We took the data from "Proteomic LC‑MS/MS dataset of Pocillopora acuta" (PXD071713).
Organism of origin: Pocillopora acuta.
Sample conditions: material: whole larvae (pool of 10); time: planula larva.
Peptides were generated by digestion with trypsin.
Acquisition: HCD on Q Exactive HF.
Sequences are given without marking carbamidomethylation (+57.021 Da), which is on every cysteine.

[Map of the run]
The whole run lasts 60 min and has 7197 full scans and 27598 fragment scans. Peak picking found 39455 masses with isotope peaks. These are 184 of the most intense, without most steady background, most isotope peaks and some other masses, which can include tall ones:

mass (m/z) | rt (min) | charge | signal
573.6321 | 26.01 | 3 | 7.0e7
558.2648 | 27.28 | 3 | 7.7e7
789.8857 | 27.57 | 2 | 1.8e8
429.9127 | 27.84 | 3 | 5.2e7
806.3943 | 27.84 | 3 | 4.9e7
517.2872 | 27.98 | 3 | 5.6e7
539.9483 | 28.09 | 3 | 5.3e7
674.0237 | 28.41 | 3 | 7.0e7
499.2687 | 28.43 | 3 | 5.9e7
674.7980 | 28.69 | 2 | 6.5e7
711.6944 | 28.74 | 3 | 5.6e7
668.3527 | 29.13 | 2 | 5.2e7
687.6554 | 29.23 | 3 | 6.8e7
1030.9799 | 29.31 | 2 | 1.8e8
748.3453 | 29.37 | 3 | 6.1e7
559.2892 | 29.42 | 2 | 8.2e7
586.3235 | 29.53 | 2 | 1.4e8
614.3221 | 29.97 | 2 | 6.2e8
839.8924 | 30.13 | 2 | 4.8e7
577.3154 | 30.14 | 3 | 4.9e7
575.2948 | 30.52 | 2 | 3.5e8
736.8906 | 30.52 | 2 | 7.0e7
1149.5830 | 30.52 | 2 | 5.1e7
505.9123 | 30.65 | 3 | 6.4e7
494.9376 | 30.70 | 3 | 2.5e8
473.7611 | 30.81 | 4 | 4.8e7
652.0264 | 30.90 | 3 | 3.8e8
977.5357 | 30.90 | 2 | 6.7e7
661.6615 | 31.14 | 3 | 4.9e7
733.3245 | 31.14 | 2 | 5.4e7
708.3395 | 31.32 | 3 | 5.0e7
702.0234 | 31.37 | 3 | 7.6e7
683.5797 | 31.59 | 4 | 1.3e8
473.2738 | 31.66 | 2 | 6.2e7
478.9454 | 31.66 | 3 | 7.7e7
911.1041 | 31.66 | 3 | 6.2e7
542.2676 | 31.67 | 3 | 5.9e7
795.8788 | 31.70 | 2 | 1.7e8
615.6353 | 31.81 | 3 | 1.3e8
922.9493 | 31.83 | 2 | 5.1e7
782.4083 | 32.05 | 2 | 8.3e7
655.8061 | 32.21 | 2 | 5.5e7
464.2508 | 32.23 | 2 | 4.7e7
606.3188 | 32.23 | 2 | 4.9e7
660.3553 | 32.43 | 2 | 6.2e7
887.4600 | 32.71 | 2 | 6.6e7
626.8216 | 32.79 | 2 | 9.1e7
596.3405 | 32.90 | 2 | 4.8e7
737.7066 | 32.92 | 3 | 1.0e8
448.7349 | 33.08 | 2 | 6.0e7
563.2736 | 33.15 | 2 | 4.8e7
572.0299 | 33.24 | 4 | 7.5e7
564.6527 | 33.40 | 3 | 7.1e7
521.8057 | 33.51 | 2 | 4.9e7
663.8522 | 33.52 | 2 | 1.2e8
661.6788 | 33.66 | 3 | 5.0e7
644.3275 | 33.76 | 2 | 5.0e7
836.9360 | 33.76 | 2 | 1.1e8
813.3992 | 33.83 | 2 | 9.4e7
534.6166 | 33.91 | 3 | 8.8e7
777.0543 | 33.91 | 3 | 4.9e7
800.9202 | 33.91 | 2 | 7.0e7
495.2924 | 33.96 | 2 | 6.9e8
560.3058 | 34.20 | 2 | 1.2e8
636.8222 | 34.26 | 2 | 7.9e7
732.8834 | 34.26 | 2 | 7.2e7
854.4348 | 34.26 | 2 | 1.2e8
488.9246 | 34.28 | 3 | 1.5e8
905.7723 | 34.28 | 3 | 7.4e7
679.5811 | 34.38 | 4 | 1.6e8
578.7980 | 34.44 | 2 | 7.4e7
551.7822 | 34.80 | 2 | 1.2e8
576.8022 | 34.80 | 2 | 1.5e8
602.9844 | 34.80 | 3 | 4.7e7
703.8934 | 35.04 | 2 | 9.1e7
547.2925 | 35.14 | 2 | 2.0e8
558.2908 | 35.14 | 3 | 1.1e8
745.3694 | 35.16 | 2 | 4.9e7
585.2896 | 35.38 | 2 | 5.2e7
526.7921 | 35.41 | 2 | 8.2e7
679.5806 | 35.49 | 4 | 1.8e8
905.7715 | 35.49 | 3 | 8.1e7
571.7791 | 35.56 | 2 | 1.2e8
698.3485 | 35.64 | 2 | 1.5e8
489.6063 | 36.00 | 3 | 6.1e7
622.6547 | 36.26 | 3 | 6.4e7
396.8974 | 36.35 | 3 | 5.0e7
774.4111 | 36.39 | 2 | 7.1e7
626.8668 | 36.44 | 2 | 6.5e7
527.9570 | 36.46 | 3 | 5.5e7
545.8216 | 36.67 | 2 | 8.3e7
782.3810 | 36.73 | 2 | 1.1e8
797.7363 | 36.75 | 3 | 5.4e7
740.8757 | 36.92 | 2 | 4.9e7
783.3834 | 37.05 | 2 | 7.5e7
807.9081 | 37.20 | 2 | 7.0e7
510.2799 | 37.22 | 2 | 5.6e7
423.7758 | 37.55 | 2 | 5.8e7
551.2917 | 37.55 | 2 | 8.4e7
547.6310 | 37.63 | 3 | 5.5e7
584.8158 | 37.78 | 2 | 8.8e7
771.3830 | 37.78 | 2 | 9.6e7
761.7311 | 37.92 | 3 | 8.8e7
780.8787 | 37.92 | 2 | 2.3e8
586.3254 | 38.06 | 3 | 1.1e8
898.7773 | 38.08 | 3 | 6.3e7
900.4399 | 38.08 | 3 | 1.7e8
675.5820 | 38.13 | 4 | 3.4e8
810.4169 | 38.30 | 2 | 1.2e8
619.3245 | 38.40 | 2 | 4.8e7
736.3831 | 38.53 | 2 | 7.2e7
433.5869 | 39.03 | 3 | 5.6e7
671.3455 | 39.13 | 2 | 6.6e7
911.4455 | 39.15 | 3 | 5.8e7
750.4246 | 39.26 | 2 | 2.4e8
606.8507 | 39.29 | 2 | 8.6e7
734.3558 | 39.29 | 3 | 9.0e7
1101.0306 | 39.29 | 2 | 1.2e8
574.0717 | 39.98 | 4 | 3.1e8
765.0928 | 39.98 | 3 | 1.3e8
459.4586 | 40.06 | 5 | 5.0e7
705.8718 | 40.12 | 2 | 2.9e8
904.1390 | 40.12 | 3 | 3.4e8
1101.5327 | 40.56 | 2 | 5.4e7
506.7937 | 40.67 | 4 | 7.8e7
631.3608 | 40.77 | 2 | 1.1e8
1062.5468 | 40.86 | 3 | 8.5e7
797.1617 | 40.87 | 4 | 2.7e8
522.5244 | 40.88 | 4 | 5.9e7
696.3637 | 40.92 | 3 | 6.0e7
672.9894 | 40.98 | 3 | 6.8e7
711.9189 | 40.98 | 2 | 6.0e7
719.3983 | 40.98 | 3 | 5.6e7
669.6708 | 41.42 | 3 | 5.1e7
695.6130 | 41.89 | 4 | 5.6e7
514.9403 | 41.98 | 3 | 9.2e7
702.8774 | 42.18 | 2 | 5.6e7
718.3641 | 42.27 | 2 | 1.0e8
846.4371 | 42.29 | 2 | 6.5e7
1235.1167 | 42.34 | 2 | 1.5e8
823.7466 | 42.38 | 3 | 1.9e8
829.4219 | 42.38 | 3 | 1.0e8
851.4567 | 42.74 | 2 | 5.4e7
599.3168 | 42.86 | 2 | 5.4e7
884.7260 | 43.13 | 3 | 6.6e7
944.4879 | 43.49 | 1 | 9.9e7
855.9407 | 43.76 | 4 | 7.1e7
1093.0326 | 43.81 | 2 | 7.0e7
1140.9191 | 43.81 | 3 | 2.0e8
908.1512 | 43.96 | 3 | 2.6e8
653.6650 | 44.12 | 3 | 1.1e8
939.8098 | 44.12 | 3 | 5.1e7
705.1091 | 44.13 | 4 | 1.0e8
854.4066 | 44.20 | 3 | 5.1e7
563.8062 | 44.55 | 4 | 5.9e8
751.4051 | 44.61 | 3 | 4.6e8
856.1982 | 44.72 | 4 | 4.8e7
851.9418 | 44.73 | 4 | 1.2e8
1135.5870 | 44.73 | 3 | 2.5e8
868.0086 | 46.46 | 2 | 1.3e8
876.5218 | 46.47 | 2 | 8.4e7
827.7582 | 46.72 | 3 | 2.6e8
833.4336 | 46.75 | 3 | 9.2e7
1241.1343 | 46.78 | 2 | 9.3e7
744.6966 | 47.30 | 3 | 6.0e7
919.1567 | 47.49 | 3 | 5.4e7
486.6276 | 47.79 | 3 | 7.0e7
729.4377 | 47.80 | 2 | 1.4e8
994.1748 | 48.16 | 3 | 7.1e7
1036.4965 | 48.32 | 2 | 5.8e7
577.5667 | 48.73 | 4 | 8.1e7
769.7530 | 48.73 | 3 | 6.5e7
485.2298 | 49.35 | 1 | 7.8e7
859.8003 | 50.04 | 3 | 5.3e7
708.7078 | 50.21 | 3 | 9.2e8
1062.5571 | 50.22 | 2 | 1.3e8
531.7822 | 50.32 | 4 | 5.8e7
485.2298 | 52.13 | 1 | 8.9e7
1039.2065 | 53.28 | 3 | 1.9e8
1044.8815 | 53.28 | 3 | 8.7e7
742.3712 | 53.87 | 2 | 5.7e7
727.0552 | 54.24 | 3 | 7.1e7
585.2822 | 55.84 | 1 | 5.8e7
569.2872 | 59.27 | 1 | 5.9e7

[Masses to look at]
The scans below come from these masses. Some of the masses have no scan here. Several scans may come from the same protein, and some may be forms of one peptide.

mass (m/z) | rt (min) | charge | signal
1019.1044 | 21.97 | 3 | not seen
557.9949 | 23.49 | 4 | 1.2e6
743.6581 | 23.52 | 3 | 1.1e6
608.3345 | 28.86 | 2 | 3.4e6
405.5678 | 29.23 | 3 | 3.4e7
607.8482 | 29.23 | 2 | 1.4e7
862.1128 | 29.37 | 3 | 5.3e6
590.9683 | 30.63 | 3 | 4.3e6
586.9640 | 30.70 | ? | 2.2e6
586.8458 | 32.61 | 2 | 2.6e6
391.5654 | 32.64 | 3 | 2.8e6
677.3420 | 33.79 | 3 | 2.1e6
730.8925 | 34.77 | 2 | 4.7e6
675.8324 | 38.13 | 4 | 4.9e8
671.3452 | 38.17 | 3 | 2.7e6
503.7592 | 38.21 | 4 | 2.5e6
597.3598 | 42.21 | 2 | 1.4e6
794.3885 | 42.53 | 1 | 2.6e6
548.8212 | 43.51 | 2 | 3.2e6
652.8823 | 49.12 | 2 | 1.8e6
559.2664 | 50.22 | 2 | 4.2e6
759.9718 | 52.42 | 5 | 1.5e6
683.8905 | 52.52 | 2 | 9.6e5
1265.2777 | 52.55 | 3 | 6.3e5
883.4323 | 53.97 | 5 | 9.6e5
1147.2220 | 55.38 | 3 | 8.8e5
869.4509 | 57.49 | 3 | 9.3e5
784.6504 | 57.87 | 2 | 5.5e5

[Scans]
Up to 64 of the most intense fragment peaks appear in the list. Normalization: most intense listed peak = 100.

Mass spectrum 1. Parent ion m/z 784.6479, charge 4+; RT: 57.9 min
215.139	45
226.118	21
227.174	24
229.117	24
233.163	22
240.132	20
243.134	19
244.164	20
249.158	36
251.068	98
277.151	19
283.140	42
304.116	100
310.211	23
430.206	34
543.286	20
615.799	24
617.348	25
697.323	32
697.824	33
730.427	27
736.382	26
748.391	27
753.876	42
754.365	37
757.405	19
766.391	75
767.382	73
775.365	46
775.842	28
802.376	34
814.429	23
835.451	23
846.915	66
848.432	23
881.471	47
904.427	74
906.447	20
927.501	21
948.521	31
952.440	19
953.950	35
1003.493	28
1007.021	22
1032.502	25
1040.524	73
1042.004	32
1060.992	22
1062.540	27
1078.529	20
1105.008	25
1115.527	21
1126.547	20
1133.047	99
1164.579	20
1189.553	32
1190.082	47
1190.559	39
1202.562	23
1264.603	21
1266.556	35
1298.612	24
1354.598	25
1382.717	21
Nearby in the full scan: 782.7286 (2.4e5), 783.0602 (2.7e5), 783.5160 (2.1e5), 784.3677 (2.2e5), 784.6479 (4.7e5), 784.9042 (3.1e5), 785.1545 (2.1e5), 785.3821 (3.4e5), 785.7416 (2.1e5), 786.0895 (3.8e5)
Peaks accounted for: 615.80 y10^2, 697.32 y11^2, 753.88 y12^2, 846.92 y13^2, 904.43 y14^2, 953.95 y15^2, 1003.49 y16^2, 1060.99 y17^2, 1133.05 y19^2, 1189.55 y20^2, 1298.61 y22^2, 215.14 b2, 1126.55 y9-NH3, 310.21 b3-H2O, 283.14 internal PNA, 430.21 internal PNAF, 697.82 y11^2 M+1
First choice: ITIPNAFIGSDVVDWLYSHVEGFQDRR at M+1
Confidence: 0.80
Alternatives: ITIPN(deam)AFIGSDVVDWLYSHVEGFQDRR (0.05)
Deamidation and a 13C precursor both add about 1 Da.
From: Dishevelled (pdam_00014584, A0A3M6UHN9, Pocillopora damicornis)

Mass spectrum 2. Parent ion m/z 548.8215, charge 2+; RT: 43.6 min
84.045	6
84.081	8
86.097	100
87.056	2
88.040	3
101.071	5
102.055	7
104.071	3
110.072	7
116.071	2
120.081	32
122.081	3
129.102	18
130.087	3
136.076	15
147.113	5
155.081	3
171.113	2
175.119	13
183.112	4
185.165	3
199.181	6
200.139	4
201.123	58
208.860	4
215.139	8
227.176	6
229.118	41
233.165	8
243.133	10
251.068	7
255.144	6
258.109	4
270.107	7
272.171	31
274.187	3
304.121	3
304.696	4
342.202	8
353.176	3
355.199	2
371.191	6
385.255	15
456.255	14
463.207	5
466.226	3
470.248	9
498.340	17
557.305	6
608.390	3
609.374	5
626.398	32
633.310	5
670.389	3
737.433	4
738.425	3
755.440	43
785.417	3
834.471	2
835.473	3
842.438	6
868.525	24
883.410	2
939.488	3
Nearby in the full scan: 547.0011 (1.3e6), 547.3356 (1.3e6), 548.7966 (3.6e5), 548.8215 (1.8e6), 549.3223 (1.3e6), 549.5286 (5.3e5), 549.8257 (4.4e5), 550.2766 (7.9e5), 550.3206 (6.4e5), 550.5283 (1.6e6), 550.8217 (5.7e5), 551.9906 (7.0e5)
Peaks accounted for: 175.12 y1, 272.17 y2, 385.26 y3, 498.34 y4, 626.40 y5, 755.44 y6, 868.53 y7, 229.12 b2, 342.20 b3, 255.14 y2-NH3, 609.37 y5-NH3, 737.43 y6-H2O, 88.04 a1, 201.12 a2, 199.18 internal LL-CO, 215.14 internal LE-CO, 227.18 internal LL, 243.13 internal LE, 258.11 internal EQ, 371.19 internal LEQ, 84.05 Imm-E-H2O, 86.10 Imm-L/I, 101.07 Imm-Q, 102.06 Imm-E
First choice: DLLEQILPR
Confidence: 0.99
Alternatives: none found
From: TATA-binding protein interacting (TIP20) domain-containing protein (PMEA_00019662, A0AAU9XBA7, Pocillopora meandrina)

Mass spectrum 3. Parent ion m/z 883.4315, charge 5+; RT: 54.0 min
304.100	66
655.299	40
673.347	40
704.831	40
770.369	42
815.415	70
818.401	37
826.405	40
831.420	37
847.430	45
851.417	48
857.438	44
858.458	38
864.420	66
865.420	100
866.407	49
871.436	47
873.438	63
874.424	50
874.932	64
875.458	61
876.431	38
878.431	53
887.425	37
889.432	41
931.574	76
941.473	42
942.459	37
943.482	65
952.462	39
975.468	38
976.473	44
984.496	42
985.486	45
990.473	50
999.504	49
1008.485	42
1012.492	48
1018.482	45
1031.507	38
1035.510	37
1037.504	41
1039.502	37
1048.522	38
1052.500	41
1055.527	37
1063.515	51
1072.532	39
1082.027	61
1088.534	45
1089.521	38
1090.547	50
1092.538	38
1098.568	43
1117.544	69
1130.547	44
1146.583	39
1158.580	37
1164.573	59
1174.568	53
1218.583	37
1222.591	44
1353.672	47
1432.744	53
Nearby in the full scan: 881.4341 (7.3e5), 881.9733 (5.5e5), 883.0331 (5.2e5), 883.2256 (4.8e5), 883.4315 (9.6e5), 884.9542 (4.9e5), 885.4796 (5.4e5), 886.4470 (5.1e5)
Peaks accounted for: 889.43 y7, 887.43 y14^2, 1008.49 y16^2, 1082.03 y17^2, 1117.54 y18^2, 1222.59 y20^2, 815.42 y20^3, 873.44 y22^3, 1018.48 b8, 655.30 b10^2, 704.83 b11^2, 1089.52 b19^2, 871.44 y7-H2O, 878.43 y14-H2O^2, 999.50 y16-H2O^2, 975.47 b17-H2O^2, 990.47 a8
First choice: DFDLKDFHYQVLSQGSSPLAFLEEHIENYVECVKEPK at M+2
Confidence: 0.90
Alternatives: none found
From: Uncharacterized protein (pdam_00004749, A0A3M6UEH4, Pocillopora damicornis)

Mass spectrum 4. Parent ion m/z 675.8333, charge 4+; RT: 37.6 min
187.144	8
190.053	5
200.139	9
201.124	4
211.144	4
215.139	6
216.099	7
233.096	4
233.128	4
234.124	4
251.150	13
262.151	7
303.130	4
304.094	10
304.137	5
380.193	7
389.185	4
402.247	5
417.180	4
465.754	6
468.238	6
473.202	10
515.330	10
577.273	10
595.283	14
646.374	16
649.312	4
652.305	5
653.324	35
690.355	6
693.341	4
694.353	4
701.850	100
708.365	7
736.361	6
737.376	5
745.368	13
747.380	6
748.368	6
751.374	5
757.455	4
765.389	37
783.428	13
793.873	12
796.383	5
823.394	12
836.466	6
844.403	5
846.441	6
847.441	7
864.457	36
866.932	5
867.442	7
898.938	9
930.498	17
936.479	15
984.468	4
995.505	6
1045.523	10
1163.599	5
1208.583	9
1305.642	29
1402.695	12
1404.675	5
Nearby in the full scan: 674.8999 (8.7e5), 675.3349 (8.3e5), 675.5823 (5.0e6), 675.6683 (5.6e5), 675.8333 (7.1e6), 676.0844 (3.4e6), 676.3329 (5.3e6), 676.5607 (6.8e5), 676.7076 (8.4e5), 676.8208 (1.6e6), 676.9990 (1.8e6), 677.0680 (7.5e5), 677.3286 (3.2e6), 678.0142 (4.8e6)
Peaks accounted for: nothing assigned
First choice: unassigned
A peptide near this m/z would explain some peaks: LHENTIGVMTNSPPYDFHMLNLR, 4+, precursor 675.58. Ions: 251.15 b2, 380.19 b3, 402.25 y3, 515.33 y4, 595.28 b5, 646.37 y5, 708.37 b6, 765.39 b7, 783.43 y6, 864.46 b8, 930.50 y7, 1045.52 y8, 1208.58 y9, 1305.64 y10, 1402.70 y11

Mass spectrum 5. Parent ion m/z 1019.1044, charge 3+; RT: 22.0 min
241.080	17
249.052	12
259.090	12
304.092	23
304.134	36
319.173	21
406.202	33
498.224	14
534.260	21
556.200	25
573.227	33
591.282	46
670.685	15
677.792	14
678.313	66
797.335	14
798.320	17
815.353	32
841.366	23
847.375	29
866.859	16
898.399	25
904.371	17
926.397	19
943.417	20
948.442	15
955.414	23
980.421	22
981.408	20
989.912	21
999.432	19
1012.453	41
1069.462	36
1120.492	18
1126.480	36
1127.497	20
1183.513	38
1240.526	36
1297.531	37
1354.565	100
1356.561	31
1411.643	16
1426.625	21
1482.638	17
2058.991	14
Peaks accounted for: nothing assigned
First choice: no peptide assigned

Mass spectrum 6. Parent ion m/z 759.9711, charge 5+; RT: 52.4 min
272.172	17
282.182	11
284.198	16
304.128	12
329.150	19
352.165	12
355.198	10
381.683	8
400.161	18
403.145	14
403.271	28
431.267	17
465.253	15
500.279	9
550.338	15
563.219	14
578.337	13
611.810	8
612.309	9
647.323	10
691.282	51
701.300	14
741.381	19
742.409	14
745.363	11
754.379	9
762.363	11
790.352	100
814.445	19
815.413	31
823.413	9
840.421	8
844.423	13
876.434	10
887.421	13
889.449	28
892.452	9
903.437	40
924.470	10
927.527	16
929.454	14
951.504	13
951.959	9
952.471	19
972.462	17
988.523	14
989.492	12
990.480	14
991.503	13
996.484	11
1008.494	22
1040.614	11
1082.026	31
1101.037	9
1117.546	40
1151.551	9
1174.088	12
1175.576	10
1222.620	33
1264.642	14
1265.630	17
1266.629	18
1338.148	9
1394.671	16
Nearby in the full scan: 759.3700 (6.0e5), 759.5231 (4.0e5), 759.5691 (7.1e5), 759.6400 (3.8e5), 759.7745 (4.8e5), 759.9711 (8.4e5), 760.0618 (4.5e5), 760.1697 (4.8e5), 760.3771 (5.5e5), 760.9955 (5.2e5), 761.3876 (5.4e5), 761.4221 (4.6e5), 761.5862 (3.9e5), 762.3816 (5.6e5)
Peaks accounted for: 889.45 y7, 988.52 y8, 1265.63 y10, 1394.67 y11, 754.38 y12^2, 887.42 y14^2, 951.96 y15^2, 1008.49 y16^2, 1082.03 y17^2, 1117.55 y18^2, 745.36 y18^3, 1174.09 y19^2, 1222.62 y20^2, 815.41 y20^3, 844.42 y21^3, 1338.15 y23^2, 892.45 y23^3, 400.16 b3, 563.22 b4, 691.28 b5, 790.35 b6, 903.44 b7, 990.48 b8, 355.20 y3-H2O, 972.46 b8-H2O, 762.36 a6, 282.18 internal PLA, 1266.63 y10 M+1
First choice: DFHYQVLSQGSSPLAFLEEHIENYVECVKEPK at M+3
Confidence: 0.95
Alternatives: none found
From: Uncharacterized protein (pdam_00004749, A0A3M6UEH4, Pocillopora damicornis)

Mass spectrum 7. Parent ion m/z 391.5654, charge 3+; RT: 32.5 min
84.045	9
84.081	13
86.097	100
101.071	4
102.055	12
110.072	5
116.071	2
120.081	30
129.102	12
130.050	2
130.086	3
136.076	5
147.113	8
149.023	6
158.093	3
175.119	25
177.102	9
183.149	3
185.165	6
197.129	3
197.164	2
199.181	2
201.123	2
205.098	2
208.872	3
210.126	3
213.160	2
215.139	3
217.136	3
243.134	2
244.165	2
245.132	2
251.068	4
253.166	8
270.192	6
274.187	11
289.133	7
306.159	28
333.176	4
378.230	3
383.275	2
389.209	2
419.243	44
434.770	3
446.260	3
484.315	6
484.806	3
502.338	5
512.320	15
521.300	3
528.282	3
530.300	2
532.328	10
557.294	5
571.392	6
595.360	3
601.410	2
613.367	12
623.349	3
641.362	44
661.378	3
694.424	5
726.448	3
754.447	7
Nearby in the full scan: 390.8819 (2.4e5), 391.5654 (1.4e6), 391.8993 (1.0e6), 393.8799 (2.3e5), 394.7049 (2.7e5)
Peaks accounted for: 175.12 y1, 306.16 y2, 419.24 y3, 210.13 y3^2, 532.33 y4, 530.30 y8^2, 270.19 b2, 383.28 b3, 512.32 b4, 641.36 b5, 754.45 b6, 158.09 y1-NH3, 289.13 y2-NH3, 521.30 y8-H2O^2, 253.17 b2-NH3, 623.35 b5-H2O, 613.37 a5, 726.45 a6, 215.14 internal LE-CO, 217.14 internal IM-CO, 243.13 internal LE, 245.13 internal IM, 84.05 Imm-E-H2O, 86.10 Imm-L/I, 102.06 Imm-E
First choice: IRLEEIIMR
Confidence: 0.99
Alternatives: none found
From: Uncharacterized protein (pdam_00004749, A0A3M6UEH4, Pocillopora damicornis)
Probably co-isolated: KLFLVQLGEK, 3+, precursor 392.24. Ions: 147.11 y1, 333.18 y3, 446.26 y4, 502.34 b4, 601.41 b5

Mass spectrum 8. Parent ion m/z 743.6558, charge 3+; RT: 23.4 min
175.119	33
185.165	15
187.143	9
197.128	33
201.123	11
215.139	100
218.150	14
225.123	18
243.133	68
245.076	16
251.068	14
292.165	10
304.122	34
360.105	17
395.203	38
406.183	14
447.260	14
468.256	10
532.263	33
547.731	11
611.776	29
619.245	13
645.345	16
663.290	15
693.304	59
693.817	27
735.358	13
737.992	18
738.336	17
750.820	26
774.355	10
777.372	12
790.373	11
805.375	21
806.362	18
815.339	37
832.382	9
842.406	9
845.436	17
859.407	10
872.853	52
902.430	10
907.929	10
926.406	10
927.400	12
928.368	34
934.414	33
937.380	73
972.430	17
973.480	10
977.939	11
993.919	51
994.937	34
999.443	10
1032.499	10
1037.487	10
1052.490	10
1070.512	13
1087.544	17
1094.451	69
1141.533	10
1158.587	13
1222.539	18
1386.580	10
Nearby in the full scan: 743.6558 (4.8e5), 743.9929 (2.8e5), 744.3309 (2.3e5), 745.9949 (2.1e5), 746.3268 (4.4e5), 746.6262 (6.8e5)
Peaks accounted for: 175.12 y1, 395.20 y3, 532.26 y4, 645.35 y5, 805.38 y6, 934.41 y7, 1094.45 y8, 547.73 y8^2, 1222.54 y9, 611.78 y9^2, 693.30 y10^2, 750.82 y11^2, 815.34 y12^2, 872.85 y13^2, 937.38 y14^2, 993.92 y15^2, 243.13 b2, 928.37 y14-H2O^2, 225.12 b2-H2O, 215.14 a2, 245.08 internal ED, 292.17 internal YK, 360.11 internal DED
First choice: ELIEDEDYKCECLHGYR
Confidence: 0.99
Alternatives: none found
From: EGF-like domain-containing protein (pdam_00007746, A0A3M6V004, Pocillopora damicornis)

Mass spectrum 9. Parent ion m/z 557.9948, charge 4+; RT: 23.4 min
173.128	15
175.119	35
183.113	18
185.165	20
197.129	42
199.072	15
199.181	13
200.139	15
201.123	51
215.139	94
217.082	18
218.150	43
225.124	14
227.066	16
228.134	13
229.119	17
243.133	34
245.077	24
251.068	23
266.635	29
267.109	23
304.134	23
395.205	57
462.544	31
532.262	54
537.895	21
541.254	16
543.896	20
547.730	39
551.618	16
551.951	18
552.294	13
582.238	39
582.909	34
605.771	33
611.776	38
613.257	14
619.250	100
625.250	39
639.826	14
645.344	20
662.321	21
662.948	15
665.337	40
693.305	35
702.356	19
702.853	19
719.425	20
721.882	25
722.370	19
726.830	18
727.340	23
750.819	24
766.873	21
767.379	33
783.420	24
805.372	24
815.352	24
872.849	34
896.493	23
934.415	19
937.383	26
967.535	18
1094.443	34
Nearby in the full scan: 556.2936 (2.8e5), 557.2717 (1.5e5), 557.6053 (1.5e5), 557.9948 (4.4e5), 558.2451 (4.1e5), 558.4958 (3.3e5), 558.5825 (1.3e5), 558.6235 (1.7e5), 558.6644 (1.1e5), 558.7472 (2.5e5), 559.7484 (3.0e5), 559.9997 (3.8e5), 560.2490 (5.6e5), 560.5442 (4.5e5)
The same neutral mass as scan 8, in a different charge state and at about the same time. Shared peaks include scan 8's y8, y8^2, y9^2, y10^2, y11^2, y12^2, y13^2 and y14^2.
Peaks accounted for: 175.12 y1, 395.21 y3, 532.26 y4, 266.64 y4^2, 645.34 y5, 805.37 y6, 934.42 y7, 1094.44 y8, 547.73 y8^2, 611.78 y9^2, 693.31 y10^2, 462.54 y10^3, 750.82 y11^2, 815.35 y12^2, 543.90 y12^3, 872.85 y13^2, 582.24 y13^3, 937.38 y14^2, 625.25 y14^3, 662.95 y15^3, 243.13 b2, 225.12 b2-H2O, 215.14 a2, 217.08 internal ED-CO, 227.07 internal ED-H2O, 245.08 internal ED
First choice: ELIEDEDYKCECLHGYR
Confidence: 0.99
Alternatives: none found
From: EGF-like domain-containing protein (pdam_00007746, A0A3M6V004, Pocillopora damicornis)

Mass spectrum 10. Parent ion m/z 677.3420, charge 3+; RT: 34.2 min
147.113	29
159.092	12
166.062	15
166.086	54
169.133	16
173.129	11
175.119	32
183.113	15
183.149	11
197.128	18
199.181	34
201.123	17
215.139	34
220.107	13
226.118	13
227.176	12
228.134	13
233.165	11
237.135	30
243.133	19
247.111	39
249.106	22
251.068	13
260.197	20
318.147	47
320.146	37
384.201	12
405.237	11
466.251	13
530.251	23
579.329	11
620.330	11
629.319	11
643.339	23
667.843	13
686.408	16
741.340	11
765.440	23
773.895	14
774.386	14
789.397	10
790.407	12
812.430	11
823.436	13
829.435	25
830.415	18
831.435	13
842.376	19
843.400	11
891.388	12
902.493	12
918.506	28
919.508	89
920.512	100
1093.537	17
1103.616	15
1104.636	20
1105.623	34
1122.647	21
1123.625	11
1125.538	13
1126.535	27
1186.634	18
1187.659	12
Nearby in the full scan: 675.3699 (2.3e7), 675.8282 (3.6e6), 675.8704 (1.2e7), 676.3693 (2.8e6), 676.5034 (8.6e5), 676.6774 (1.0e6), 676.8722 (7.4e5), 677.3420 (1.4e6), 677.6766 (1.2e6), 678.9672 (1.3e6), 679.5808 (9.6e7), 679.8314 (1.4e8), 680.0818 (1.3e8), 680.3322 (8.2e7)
Peaks accounted for: 175.12 y1, 530.25 y4, 643.34 y5, 829.44 y7, 1186.63 y10, 237.14 b2, 384.20 b3, 741.34 b6, 842.38 b7, 466.25 y4-CH4SO, 765.44 y7-CH4SO, 1122.65 y10-CH4SO
First choice: VHFENNTPFLSVLHM(ox)AR at M+2
Confidence: 0.90
Alternatives: none found
From: Dolichyl-diphosphooligosaccharide--protein glycosyltransferase subunit 1 (pdam_00019803, A0A3M6TRI0, Pocillopora damicornis)

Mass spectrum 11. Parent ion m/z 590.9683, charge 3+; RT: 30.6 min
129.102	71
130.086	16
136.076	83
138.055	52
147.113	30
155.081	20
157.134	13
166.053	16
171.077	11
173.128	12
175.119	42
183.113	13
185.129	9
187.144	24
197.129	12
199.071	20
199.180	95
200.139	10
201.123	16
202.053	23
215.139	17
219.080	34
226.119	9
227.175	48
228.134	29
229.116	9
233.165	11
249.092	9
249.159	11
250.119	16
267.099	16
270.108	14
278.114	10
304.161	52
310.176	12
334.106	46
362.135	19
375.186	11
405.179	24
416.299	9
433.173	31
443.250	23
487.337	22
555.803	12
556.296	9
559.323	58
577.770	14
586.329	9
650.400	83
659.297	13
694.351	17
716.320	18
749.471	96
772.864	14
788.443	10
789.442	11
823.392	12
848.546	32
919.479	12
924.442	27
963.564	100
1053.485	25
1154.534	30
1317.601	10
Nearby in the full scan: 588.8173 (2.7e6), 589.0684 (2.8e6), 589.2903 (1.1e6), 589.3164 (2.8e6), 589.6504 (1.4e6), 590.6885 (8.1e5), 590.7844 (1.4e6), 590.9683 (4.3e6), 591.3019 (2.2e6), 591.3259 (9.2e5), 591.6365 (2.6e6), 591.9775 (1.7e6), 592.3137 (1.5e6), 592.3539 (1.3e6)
Peaks accounted for: nothing assigned
First choice: no peptide assigned

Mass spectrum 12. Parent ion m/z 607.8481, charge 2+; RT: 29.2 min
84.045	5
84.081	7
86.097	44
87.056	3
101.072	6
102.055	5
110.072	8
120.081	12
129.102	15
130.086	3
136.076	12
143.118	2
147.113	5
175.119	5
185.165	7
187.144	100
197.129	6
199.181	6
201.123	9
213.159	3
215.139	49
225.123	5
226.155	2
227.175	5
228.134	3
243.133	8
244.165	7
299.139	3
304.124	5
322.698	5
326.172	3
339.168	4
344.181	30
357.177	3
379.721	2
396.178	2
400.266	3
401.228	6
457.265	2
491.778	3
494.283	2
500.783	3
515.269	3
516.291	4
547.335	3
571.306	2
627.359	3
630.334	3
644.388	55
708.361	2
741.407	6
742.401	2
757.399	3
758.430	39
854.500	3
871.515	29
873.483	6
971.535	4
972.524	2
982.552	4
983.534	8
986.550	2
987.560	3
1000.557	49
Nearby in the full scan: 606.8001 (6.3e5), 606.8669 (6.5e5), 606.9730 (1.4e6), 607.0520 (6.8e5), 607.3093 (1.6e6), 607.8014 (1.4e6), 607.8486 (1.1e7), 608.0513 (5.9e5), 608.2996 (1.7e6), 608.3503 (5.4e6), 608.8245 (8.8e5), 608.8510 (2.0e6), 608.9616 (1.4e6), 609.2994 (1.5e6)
Peaks accounted for: 175.12 y1, 758.43 y6, 379.72 y6^2, 871.52 y7, 1000.56 y8, 500.78 y8^2, 215.14 b2, 344.18 b3, 457.27 b4, 741.41 b7, 982.55 y8-H2O, 983.53 y8-NH3, 491.78 y8-H2O^2, 197.13 b2-H2O, 326.17 b3-H2O, 187.14 a2, 225.12 internal LE-H2O, 228.13 internal VQ, 243.13 internal LE, 84.05 Imm-E-H2O, 86.10 Imm-L/I, 101.07 Imm-Q, 102.06 Imm-E
First choice: TLELGVQWLR
Confidence: 0.99
Alternatives: none found
From: Enoyl reductase (ER) domain-containing protein (pdam_00007386, A0A3M6V5L2, Pocillopora damicornis)

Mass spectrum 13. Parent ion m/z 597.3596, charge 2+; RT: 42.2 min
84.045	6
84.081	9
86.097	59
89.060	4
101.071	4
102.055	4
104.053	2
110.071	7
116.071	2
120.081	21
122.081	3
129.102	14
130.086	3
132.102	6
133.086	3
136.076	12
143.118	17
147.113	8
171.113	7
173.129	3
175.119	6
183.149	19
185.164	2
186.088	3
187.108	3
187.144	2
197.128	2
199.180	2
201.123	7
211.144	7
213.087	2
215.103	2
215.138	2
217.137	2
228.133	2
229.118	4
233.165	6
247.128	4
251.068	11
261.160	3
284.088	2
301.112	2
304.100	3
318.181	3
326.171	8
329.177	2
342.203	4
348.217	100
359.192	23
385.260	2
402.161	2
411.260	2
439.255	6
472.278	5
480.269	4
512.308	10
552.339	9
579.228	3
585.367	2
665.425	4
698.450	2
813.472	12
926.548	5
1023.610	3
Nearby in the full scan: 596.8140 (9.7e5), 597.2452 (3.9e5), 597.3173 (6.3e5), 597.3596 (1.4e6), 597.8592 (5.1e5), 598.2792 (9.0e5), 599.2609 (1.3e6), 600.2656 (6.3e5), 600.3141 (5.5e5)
Peaks accounted for: 147.11 y1, 359.19 y3, 472.28 y4, 585.37 y5, 698.45 y6, 813.47 y7, 926.55 y8, 1023.61 y9, 512.31 y9^2, 171.11 b2, 129.10 y1-H2O, 130.09 y1-NH3, 143.12 a2, 326.17 internal PID, 342.20 internal IDL, 439.26 internal PIDL, 552.34 internal PIDLL, 665.43 internal PIDLLI, 84.08 Imm-K-NH3, 86.10 Imm-L/I
First choice: AVPIDLLIPDK
Confidence: 0.99
Alternatives: none found
From: Uncharacterized protein (pdam_00004957, A0A3M6UVF6, Pocillopora damicornis)

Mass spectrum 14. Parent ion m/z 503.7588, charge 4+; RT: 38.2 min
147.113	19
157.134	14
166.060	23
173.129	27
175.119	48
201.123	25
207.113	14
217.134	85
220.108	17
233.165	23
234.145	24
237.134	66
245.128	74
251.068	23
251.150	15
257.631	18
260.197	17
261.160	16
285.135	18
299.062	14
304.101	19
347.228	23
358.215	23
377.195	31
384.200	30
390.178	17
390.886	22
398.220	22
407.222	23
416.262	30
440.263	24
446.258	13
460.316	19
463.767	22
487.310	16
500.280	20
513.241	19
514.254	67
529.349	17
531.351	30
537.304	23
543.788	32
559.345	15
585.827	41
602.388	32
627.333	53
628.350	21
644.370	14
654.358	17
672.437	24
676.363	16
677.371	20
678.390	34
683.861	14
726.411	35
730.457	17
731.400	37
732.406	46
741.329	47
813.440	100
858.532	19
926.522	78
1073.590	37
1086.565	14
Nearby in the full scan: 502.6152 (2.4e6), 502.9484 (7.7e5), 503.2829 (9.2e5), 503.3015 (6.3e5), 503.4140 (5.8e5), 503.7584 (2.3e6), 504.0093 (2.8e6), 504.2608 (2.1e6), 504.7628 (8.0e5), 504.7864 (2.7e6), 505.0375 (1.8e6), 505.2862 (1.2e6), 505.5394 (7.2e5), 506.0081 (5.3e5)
Peaks accounted for: 175.12 y1, 377.20 y3, 514.25 y4, 257.63 y4^2, 627.33 y5, 726.41 y6, 813.44 y7, 407.22 y7^2, 926.52 y8, 463.77 y8^2, 1073.59 y9, 537.30 y9^2, 585.83 y10^2, 390.89 y10^3, 237.13 b2, 384.20 b3, 513.24 b4, 741.33 b6, 398.22 y7-H2O^2, 173.13 internal LS-CO, 201.12 internal LS, 217.13 internal PF-CO, 233.17 internal FL-CO, 245.13 internal PF, 251.15 internal LH, 261.16 internal FL, 285.14 internal HF
First choice: VHFENNTPFLSVLHMAR
Confidence: 0.99
Alternatives: none found
From: Dolichyl-diphosphooligosaccharide--protein glycosyltransferase subunit 1 (pdam_00019803, A0A3M6TRI0, Pocillopora damicornis)
Probably co-isolated: AKFESLVSDLIQR, 3+, precursor 502.61. Ions: 416.26 y3, 644.37 y5, 676.36 b6, 731.40 y6

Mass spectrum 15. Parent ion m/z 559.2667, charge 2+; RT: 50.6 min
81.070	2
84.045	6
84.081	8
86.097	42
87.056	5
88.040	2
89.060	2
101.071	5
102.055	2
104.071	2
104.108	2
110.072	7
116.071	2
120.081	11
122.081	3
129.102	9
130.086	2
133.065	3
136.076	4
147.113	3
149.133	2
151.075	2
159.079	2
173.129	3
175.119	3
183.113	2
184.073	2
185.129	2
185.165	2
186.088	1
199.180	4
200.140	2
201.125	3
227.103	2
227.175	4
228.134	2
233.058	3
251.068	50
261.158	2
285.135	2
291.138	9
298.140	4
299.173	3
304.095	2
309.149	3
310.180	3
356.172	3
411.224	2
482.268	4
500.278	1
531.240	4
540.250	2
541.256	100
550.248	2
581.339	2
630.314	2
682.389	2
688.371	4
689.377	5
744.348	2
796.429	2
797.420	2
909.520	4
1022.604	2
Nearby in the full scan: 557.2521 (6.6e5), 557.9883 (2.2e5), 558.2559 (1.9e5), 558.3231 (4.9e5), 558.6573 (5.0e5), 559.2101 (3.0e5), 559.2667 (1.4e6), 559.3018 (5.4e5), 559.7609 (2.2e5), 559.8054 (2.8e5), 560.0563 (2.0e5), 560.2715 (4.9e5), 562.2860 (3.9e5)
Peaks accounted for: nothing assigned
First choice: none found

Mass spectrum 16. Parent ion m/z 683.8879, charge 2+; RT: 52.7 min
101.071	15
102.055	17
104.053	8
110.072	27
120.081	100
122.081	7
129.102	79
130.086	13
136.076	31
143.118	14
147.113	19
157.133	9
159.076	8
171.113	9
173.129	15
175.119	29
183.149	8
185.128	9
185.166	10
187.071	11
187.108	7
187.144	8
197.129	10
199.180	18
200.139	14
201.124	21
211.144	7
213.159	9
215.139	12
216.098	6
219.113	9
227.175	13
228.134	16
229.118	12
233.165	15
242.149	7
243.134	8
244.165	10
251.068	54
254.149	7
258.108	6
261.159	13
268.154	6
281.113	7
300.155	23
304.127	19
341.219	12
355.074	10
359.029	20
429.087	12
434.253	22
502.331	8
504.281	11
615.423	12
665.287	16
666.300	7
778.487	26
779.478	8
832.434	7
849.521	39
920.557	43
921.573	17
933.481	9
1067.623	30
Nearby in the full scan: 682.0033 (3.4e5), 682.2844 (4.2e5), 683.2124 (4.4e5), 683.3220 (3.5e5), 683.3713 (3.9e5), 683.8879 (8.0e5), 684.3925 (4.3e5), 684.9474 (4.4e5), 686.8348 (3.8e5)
Peaks accounted for: 175.12 y1, 502.33 y4, 615.42 y5, 778.49 y6, 849.52 y7, 920.56 y8, 1067.62 y9, 187.07 b2, 300.16 b3, 159.08 a2, 120.08 Imm-F, 136.08 Imm-Y
First choice: ADIFAAYITLLR
Confidence: 0.99
Alternatives: none found
From: TATA-binding protein interacting (TIP20) domain-containing protein (PMEA_00019662, A0AAU9XBA7, Pocillopora meandrina)

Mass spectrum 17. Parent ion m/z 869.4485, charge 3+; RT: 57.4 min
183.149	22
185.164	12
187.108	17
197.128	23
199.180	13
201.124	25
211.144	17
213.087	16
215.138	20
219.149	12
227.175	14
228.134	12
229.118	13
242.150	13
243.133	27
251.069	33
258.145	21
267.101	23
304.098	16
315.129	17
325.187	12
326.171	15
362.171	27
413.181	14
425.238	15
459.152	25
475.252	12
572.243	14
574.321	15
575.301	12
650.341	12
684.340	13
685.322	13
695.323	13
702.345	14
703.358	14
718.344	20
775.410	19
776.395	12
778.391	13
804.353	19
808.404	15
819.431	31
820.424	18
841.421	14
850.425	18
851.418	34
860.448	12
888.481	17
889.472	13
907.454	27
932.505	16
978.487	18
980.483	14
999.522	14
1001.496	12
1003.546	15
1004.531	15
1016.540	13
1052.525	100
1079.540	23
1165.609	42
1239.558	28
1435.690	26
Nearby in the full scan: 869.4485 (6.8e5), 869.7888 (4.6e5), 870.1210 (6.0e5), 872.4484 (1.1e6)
Peaks accounted for: 650.34 y5, 907.45 y7, 978.49 y8, 1079.54 y9, 1239.56 y10, 1435.69 y12, 718.34 y12^2, 362.17 b3, 574.32 b5, 258.15 y2-NH3, 219.15 a2
First choice: VFDVLLLELEPVCTAEQEFVQK
Confidence: 0.90
Alternatives: none found
From: Nucleoside diphosphate-linked moiety X motif 6 (pdam_00005051, A0A3M6T6G3, Pocillopora damicornis)

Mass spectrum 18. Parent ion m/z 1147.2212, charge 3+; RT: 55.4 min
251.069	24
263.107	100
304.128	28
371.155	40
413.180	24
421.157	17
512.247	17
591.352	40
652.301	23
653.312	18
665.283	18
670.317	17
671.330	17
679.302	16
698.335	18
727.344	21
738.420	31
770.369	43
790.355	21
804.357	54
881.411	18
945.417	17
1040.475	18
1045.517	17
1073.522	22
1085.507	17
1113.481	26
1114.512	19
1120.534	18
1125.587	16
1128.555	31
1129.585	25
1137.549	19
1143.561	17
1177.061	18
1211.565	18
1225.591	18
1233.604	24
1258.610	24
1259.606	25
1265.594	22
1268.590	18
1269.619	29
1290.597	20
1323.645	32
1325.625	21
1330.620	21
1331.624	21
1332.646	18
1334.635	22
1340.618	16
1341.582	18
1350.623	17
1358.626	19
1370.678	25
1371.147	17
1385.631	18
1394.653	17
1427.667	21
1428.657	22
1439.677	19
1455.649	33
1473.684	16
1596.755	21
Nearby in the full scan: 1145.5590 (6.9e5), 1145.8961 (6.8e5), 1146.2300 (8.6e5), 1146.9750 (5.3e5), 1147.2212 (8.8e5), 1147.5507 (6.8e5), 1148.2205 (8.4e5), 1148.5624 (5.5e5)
Peaks accounted for: 1040.48 y8, 1290.60 y10, 1045.52 y17^2, 1268.59 y22^2, 263.11 b2, 790.36 b6, 1143.56 b20^2, 1259.61 y22-H2O^2, 1331.62 b12-H2O, 1428.66 b13-H2O, 1394.65 b24-NH3^2
First choice: DFHYQVLSQGSSPLAFLEEHIENYVECVK at M+1
Confidence: 0.40
Alternatives: none found
From: Uncharacterized protein (pdam_00004749, A0A3M6UEH4, Pocillopora damicornis), if the peptide is right

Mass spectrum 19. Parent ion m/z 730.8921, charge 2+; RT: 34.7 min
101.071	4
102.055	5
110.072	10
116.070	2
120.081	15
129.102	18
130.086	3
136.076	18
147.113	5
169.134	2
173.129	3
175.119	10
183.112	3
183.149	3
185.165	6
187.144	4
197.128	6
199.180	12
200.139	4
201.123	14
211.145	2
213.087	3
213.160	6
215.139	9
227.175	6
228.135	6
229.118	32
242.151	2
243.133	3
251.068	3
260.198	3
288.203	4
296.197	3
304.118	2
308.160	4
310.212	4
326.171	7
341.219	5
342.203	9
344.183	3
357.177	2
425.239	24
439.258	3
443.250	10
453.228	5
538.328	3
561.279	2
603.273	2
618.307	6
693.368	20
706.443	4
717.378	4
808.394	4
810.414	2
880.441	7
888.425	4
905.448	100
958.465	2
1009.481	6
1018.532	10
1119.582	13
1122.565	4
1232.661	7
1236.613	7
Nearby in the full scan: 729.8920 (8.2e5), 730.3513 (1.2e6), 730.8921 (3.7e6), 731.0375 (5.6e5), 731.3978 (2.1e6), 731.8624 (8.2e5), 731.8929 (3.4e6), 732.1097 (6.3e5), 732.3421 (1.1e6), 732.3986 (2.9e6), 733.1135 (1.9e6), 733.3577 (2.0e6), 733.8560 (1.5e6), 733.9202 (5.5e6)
Peaks accounted for: 175.12 y1, 693.37 y5, 808.39 y6, 905.45 y7, 453.23 y7^2, 1018.53 y8, 1119.58 y9, 1232.66 y10, 229.12 b2, 342.20 b3, 443.25 b4, 888.43 y7-NH3, 425.24 b4-H2O, 538.33 b5-H2O, 201.12 a2, 183.15 internal IP-CO, 187.14 internal LT-CO, 197.13 internal LT-H2O, 200.14 internal NL-CO, 211.15 internal IP, 213.09 internal PD, 215.14 internal LT, 228.14 internal NL, 242.15 internal LQ, 243.13 internal EL, 326.17 internal IPD, 344.18 internal ELT, 101.07 Imm-Q, 102.06 Imm-E, 136.08 Imm-Y
First choice: VELTIPDYNLQR
Confidence: 0.50
Alternatives: VELTLPDYNIQR (0.50)
Leucine and isoleucine cannot be told apart here.
From: CUB domain-containing protein (PMEA_00012283, A0AAU9WTQ1, Pocillopora meandrina)

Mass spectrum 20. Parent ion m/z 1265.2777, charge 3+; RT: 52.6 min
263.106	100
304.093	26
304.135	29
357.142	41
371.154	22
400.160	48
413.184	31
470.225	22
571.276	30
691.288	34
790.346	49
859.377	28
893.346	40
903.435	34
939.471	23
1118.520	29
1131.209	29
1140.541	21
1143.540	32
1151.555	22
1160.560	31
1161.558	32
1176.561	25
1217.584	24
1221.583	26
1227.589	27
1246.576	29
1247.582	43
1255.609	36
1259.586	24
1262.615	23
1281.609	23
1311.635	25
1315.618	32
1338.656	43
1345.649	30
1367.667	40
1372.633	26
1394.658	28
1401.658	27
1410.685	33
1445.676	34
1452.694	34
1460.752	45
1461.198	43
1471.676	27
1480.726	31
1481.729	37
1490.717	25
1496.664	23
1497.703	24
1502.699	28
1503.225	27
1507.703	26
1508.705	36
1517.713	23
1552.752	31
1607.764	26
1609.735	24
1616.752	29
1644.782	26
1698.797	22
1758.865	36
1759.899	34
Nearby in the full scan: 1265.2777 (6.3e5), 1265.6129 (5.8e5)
Peaks accounted for: 1151.56 y9, 1394.66 y11, 1644.78 y13, 1445.68 y25^2, 263.11 b2, 400.16 b3, 691.29 b5, 790.35 b6, 903.44 b7, 1118.52 b9, 1143.54 b20^2, 1452.69 b25^2, 1490.72 y12-NH3, 1255.61 b22-H2O^2, 1508.71 b26-NH3^2
First choice: DFHYQVLSQGSSPLAFLEEHIENYVECVKEPK at M+1
Confidence: 0.85
Alternatives: none found
From: Uncharacterized protein (pdam_00004749, A0A3M6UEH4, Pocillopora damicornis)

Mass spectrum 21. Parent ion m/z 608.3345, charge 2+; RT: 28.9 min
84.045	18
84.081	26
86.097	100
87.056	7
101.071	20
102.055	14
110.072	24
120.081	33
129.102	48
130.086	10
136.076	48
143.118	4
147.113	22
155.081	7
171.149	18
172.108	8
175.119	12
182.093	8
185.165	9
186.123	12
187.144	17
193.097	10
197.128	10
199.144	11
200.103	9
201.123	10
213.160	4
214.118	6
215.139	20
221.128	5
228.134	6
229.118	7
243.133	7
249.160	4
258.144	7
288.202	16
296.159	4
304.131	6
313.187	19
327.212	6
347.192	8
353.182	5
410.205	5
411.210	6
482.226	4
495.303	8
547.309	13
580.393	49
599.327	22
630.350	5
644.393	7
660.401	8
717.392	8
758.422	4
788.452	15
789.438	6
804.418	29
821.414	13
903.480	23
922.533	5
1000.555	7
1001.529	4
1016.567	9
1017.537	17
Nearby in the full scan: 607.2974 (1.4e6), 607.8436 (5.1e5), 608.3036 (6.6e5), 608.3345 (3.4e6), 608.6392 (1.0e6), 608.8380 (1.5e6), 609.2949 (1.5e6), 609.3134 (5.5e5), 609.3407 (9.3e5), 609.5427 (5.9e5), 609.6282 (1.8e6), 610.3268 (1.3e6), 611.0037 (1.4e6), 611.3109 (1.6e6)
Peaks accounted for: 147.11 y1, 347.19 y3, 547.31 y5, 660.40 y6, 788.45 y8, 903.48 y9, 1016.57 y10, 200.10 b2, 313.19 b3, 129.10 y1-H2O, 130.09 y1-NH3, 258.14 y2-H2O, 182.09 b2-H2O, 296.16 b3-NH3, 410.21 b4-H2O, 101.07 a1, 172.11 a2, 599.33 precursor-H2O^2, 84.05 Imm-E-H2O, 84.08 Imm-K-NH3, 86.10 Imm-L/I, 102.06 Imm-E
First choice: QALDGAISLAEK
Confidence: 0.99
Alternatives: none found
From: Dolichyl-diphosphooligosaccharide--protein glycosyltransferase subunit 1 (pdam_00019803, A0A3M6TRI0, Pocillopora damicornis)

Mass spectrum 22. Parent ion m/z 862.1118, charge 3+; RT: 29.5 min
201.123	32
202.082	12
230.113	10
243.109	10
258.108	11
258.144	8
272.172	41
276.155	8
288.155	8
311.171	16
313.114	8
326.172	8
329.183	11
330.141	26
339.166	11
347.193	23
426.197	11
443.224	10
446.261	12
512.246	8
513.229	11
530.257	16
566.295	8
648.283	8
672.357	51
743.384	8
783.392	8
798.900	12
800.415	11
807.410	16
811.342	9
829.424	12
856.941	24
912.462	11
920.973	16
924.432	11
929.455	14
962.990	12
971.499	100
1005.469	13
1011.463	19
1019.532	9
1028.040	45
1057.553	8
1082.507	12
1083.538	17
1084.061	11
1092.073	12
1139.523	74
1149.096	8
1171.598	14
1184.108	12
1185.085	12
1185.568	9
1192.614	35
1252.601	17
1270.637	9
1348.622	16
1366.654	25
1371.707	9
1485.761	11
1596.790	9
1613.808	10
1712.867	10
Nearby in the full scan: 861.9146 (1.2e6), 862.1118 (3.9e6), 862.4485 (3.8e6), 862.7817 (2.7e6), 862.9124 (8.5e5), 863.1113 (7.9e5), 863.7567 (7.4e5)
Peaks accounted for: 276.16 y2, 347.19 y3, 446.26 y4, 672.36 y6, 800.42 y7, 929.46 y8, 1057.55 y9, 1171.60 y10, 1371.71 y12, 1485.76 y13, 743.38 y13^2, 1613.81 y14, 807.41 y14^2, 1712.87 y15, 856.94 y15^2, 920.97 y16^2, 1028.04 y18^2, 1092.07 y19^2, 1149.10 y20^2, 1192.61 y21^2, 201.12 b2, 288.16 b3, 530.26 b5, 258.14 y2-H2O, 329.18 y3-H2O, 783.39 y7-NH3, 1596.79 y14-NH3, 798.90 y14-NH3^2, 912.46 y16-NH3^2, 962.99 y17-NH3^2, 1019.53 y18-NH3^2, 512.25 b5-H2O, 513.23 b5-NH3, 202.08 internal SN, 230.11 internal TQ, 243.11 internal NQ, 258.11 internal EQ, 326.17 internal PEV, 330.14 internal SNQ, 443.22 internal ISNQ
First choice: SISNQITQVQNSLNKEQPEVAEK
Confidence: 0.99
Alternatives: none found
From: Dolichyl-diphosphooligosaccharide--protein glycosyltransferase subunit 1 (pdam_00019803, A0A3M6TRI0, Pocillopora damicornis)

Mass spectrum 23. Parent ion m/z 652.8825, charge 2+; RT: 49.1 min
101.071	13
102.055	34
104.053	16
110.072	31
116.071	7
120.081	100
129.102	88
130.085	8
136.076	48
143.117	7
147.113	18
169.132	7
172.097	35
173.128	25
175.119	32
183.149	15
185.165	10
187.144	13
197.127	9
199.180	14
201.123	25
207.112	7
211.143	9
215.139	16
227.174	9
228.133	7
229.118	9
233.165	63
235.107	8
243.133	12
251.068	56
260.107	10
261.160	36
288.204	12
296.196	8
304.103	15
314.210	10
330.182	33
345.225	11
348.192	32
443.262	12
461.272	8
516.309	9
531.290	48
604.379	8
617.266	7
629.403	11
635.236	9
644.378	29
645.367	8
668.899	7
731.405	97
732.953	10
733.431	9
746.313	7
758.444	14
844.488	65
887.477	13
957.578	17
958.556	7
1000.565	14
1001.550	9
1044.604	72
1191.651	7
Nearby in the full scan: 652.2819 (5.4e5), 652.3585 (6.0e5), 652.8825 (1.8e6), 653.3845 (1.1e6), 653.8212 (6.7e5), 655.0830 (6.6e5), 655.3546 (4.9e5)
Peaks accounted for: 175.12 y1, 345.23 y3, 531.29 y5, 644.38 y6, 731.41 y7, 844.49 y8, 957.58 y9, 1044.60 y10, 261.16 b2, 348.19 b3, 461.27 b4, 330.18 b3-H2O, 443.26 b4-H2O, 233.17 a2, 173.13 internal SL-CO, 199.18 internal LL-CO, 201.12 internal SL, 207.11 internal FS-CO, 215.14 internal EI-CO, 227.17 internal LL, 235.11 internal FS, 243.13 internal EI, 296.20 internal SLL-H2O, 314.21 internal SLL, 102.06 Imm-E, 120.08 Imm-F
First choice: LFSLLSLGEIGR
Confidence: 0.99
Alternatives: none found
From: TATA-binding protein interacting (TIP20) domain-containing protein (PMEA_00019662, A0AAU9XBA7, Pocillopora meandrina)

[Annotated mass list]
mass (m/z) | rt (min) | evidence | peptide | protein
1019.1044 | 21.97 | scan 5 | unknown | -
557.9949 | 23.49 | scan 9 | ELIEDEDYKCECLHGYR | EGF-like domain-containing protein (A0A3M6V004)
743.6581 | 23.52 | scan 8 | ELIEDEDYKCECLHGYR | EGF-like domain-containing protein (A0A3M6V004)
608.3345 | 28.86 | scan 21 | QALDGAISLAEK | Dolichyl-diphosphooligosaccharide--protein glycosyltransferase subunit 1 (A0A3M6TRI0)
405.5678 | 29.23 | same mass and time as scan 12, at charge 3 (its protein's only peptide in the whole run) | TLELGVQWLR | Enoyl reductase (ER) domain-containing protein (A0A3M6V5L2) (rests on one peptide)
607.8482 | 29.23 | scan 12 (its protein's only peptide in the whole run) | TLELGVQWLR | Enoyl reductase (ER) domain-containing protein (A0A3M6V5L2) (rests on one peptide)
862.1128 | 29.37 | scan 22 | SISNQITQVQNSLNKEQPEVAEK | Dolichyl-diphosphooligosaccharide--protein glycosyltransferase subunit 1 (A0A3M6TRI0)
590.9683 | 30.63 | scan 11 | unknown | -
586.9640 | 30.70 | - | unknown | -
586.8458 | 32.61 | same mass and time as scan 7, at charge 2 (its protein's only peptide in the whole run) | IRLEEIIMR | Uncharacterized protein (A0A3M6UEH4) (rests on one peptide)
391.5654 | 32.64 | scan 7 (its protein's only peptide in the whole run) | IRLEEIIMR | Uncharacterized protein (A0A3M6UEH4) (rests on one peptide)
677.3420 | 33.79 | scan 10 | VHFENNTPFLSVLHM(ox)AR at M+2 | Dolichyl-diphosphooligosaccharide--protein glycosyltransferase subunit 1 (A0A3M6TRI0)
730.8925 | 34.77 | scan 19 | VELTIPDYNLQR (I or L uncertain) | CUB domain-containing protein (A0AAU9WTQ1)
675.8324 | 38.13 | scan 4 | unknown | -
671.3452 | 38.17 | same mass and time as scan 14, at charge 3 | VHFENNTPFLSVLHMAR | Dolichyl-diphosphooligosaccharide--protein glycosyltransferase subunit 1 (A0A3M6TRI0)
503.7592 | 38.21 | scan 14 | VHFENNTPFLSVLHMAR | Dolichyl-diphosphooligosaccharide--protein glycosyltransferase subunit 1 (A0A3M6TRI0)
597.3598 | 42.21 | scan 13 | AVPIDLLIPDK | Uncharacterized protein (A0A3M6UVF6)
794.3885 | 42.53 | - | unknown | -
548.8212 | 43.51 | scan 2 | DLLEQILPR | TATA-binding protein interacting (TIP20) domain-containing protein (A0AAU9XBA7)
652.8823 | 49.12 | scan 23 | LFSLLSLGEIGR | TATA-binding protein interacting (TIP20) domain-containing protein (A0AAU9XBA7)
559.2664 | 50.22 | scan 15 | unknown | -
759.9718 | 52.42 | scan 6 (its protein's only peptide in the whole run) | DFHYQVLSQGSSPLAFLEEHIENYVECVKEPK at M+3 | Uncharacterized protein (A0A3M6UEH4) (rests on one peptide)
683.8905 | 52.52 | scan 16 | ADIFAAYITLLR | TATA-binding protein interacting (TIP20) domain-containing protein (A0AAU9XBA7)
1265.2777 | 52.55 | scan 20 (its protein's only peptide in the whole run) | DFHYQVLSQGSSPLAFLEEHIENYVECVKEPK at M+1 | Uncharacterized protein (A0A3M6UEH4) (rests on one peptide)
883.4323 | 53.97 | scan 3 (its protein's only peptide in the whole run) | DFDLKDFHYQVLSQGSSPLAFLEEHIENYVECVKEPK at M+2 | Uncharacterized protein (A0A3M6UEH4) (rests on one peptide)
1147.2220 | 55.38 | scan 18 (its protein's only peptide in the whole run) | DFHYQVLSQGSSPLAFLEEHIENYVECVK at M+1 (only a guess) | Uncharacterized protein (A0A3M6UEH4), if the peptide is right (rests on one peptide)
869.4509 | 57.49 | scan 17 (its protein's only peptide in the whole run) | VFDVLLLELEPVCTAEQEFVQK | Nucleoside diphosphate-linked moiety X motif 6 (A0A3M6T6G3) (rests on one peptide)
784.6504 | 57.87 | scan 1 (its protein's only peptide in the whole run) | ITIPNAFIGSDVVDWLYSHVEGFQDRR at M+1 (uncertain) | Dishevelled (A0A3M6UHN9) (rests on one peptide)

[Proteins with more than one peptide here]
- Scans 2, 16 and 23: 3 peptides of TATA-binding protein interacting (TIP20) domain-containing protein (PMEA_00019662, A0AAU9XBA7, Pocillopora meandrina). These scans cover residues 390-401, 839-850 and 1051-1059 of its 1271 residues.
- Scans 3, 6, 7 and 20: 3 peptides of Uncharacterized protein (pdam_00004749, A0A3M6UEH4, Pocillopora damicornis). These scans cover residues 72-80 and 757-793 of its 830 residues. Scan 18 may belong here too.
- Scans 10, 14, 21 and 22: 3 peptides of Dolichyl-diphosphooligosaccharide--protein glycosyltransferase subunit 1 (pdam_00019803, A0A3M6TRI0, Pocillopora damicornis). These scans cover residues 213-229, 520-542 and 555-566 of its 602 residues.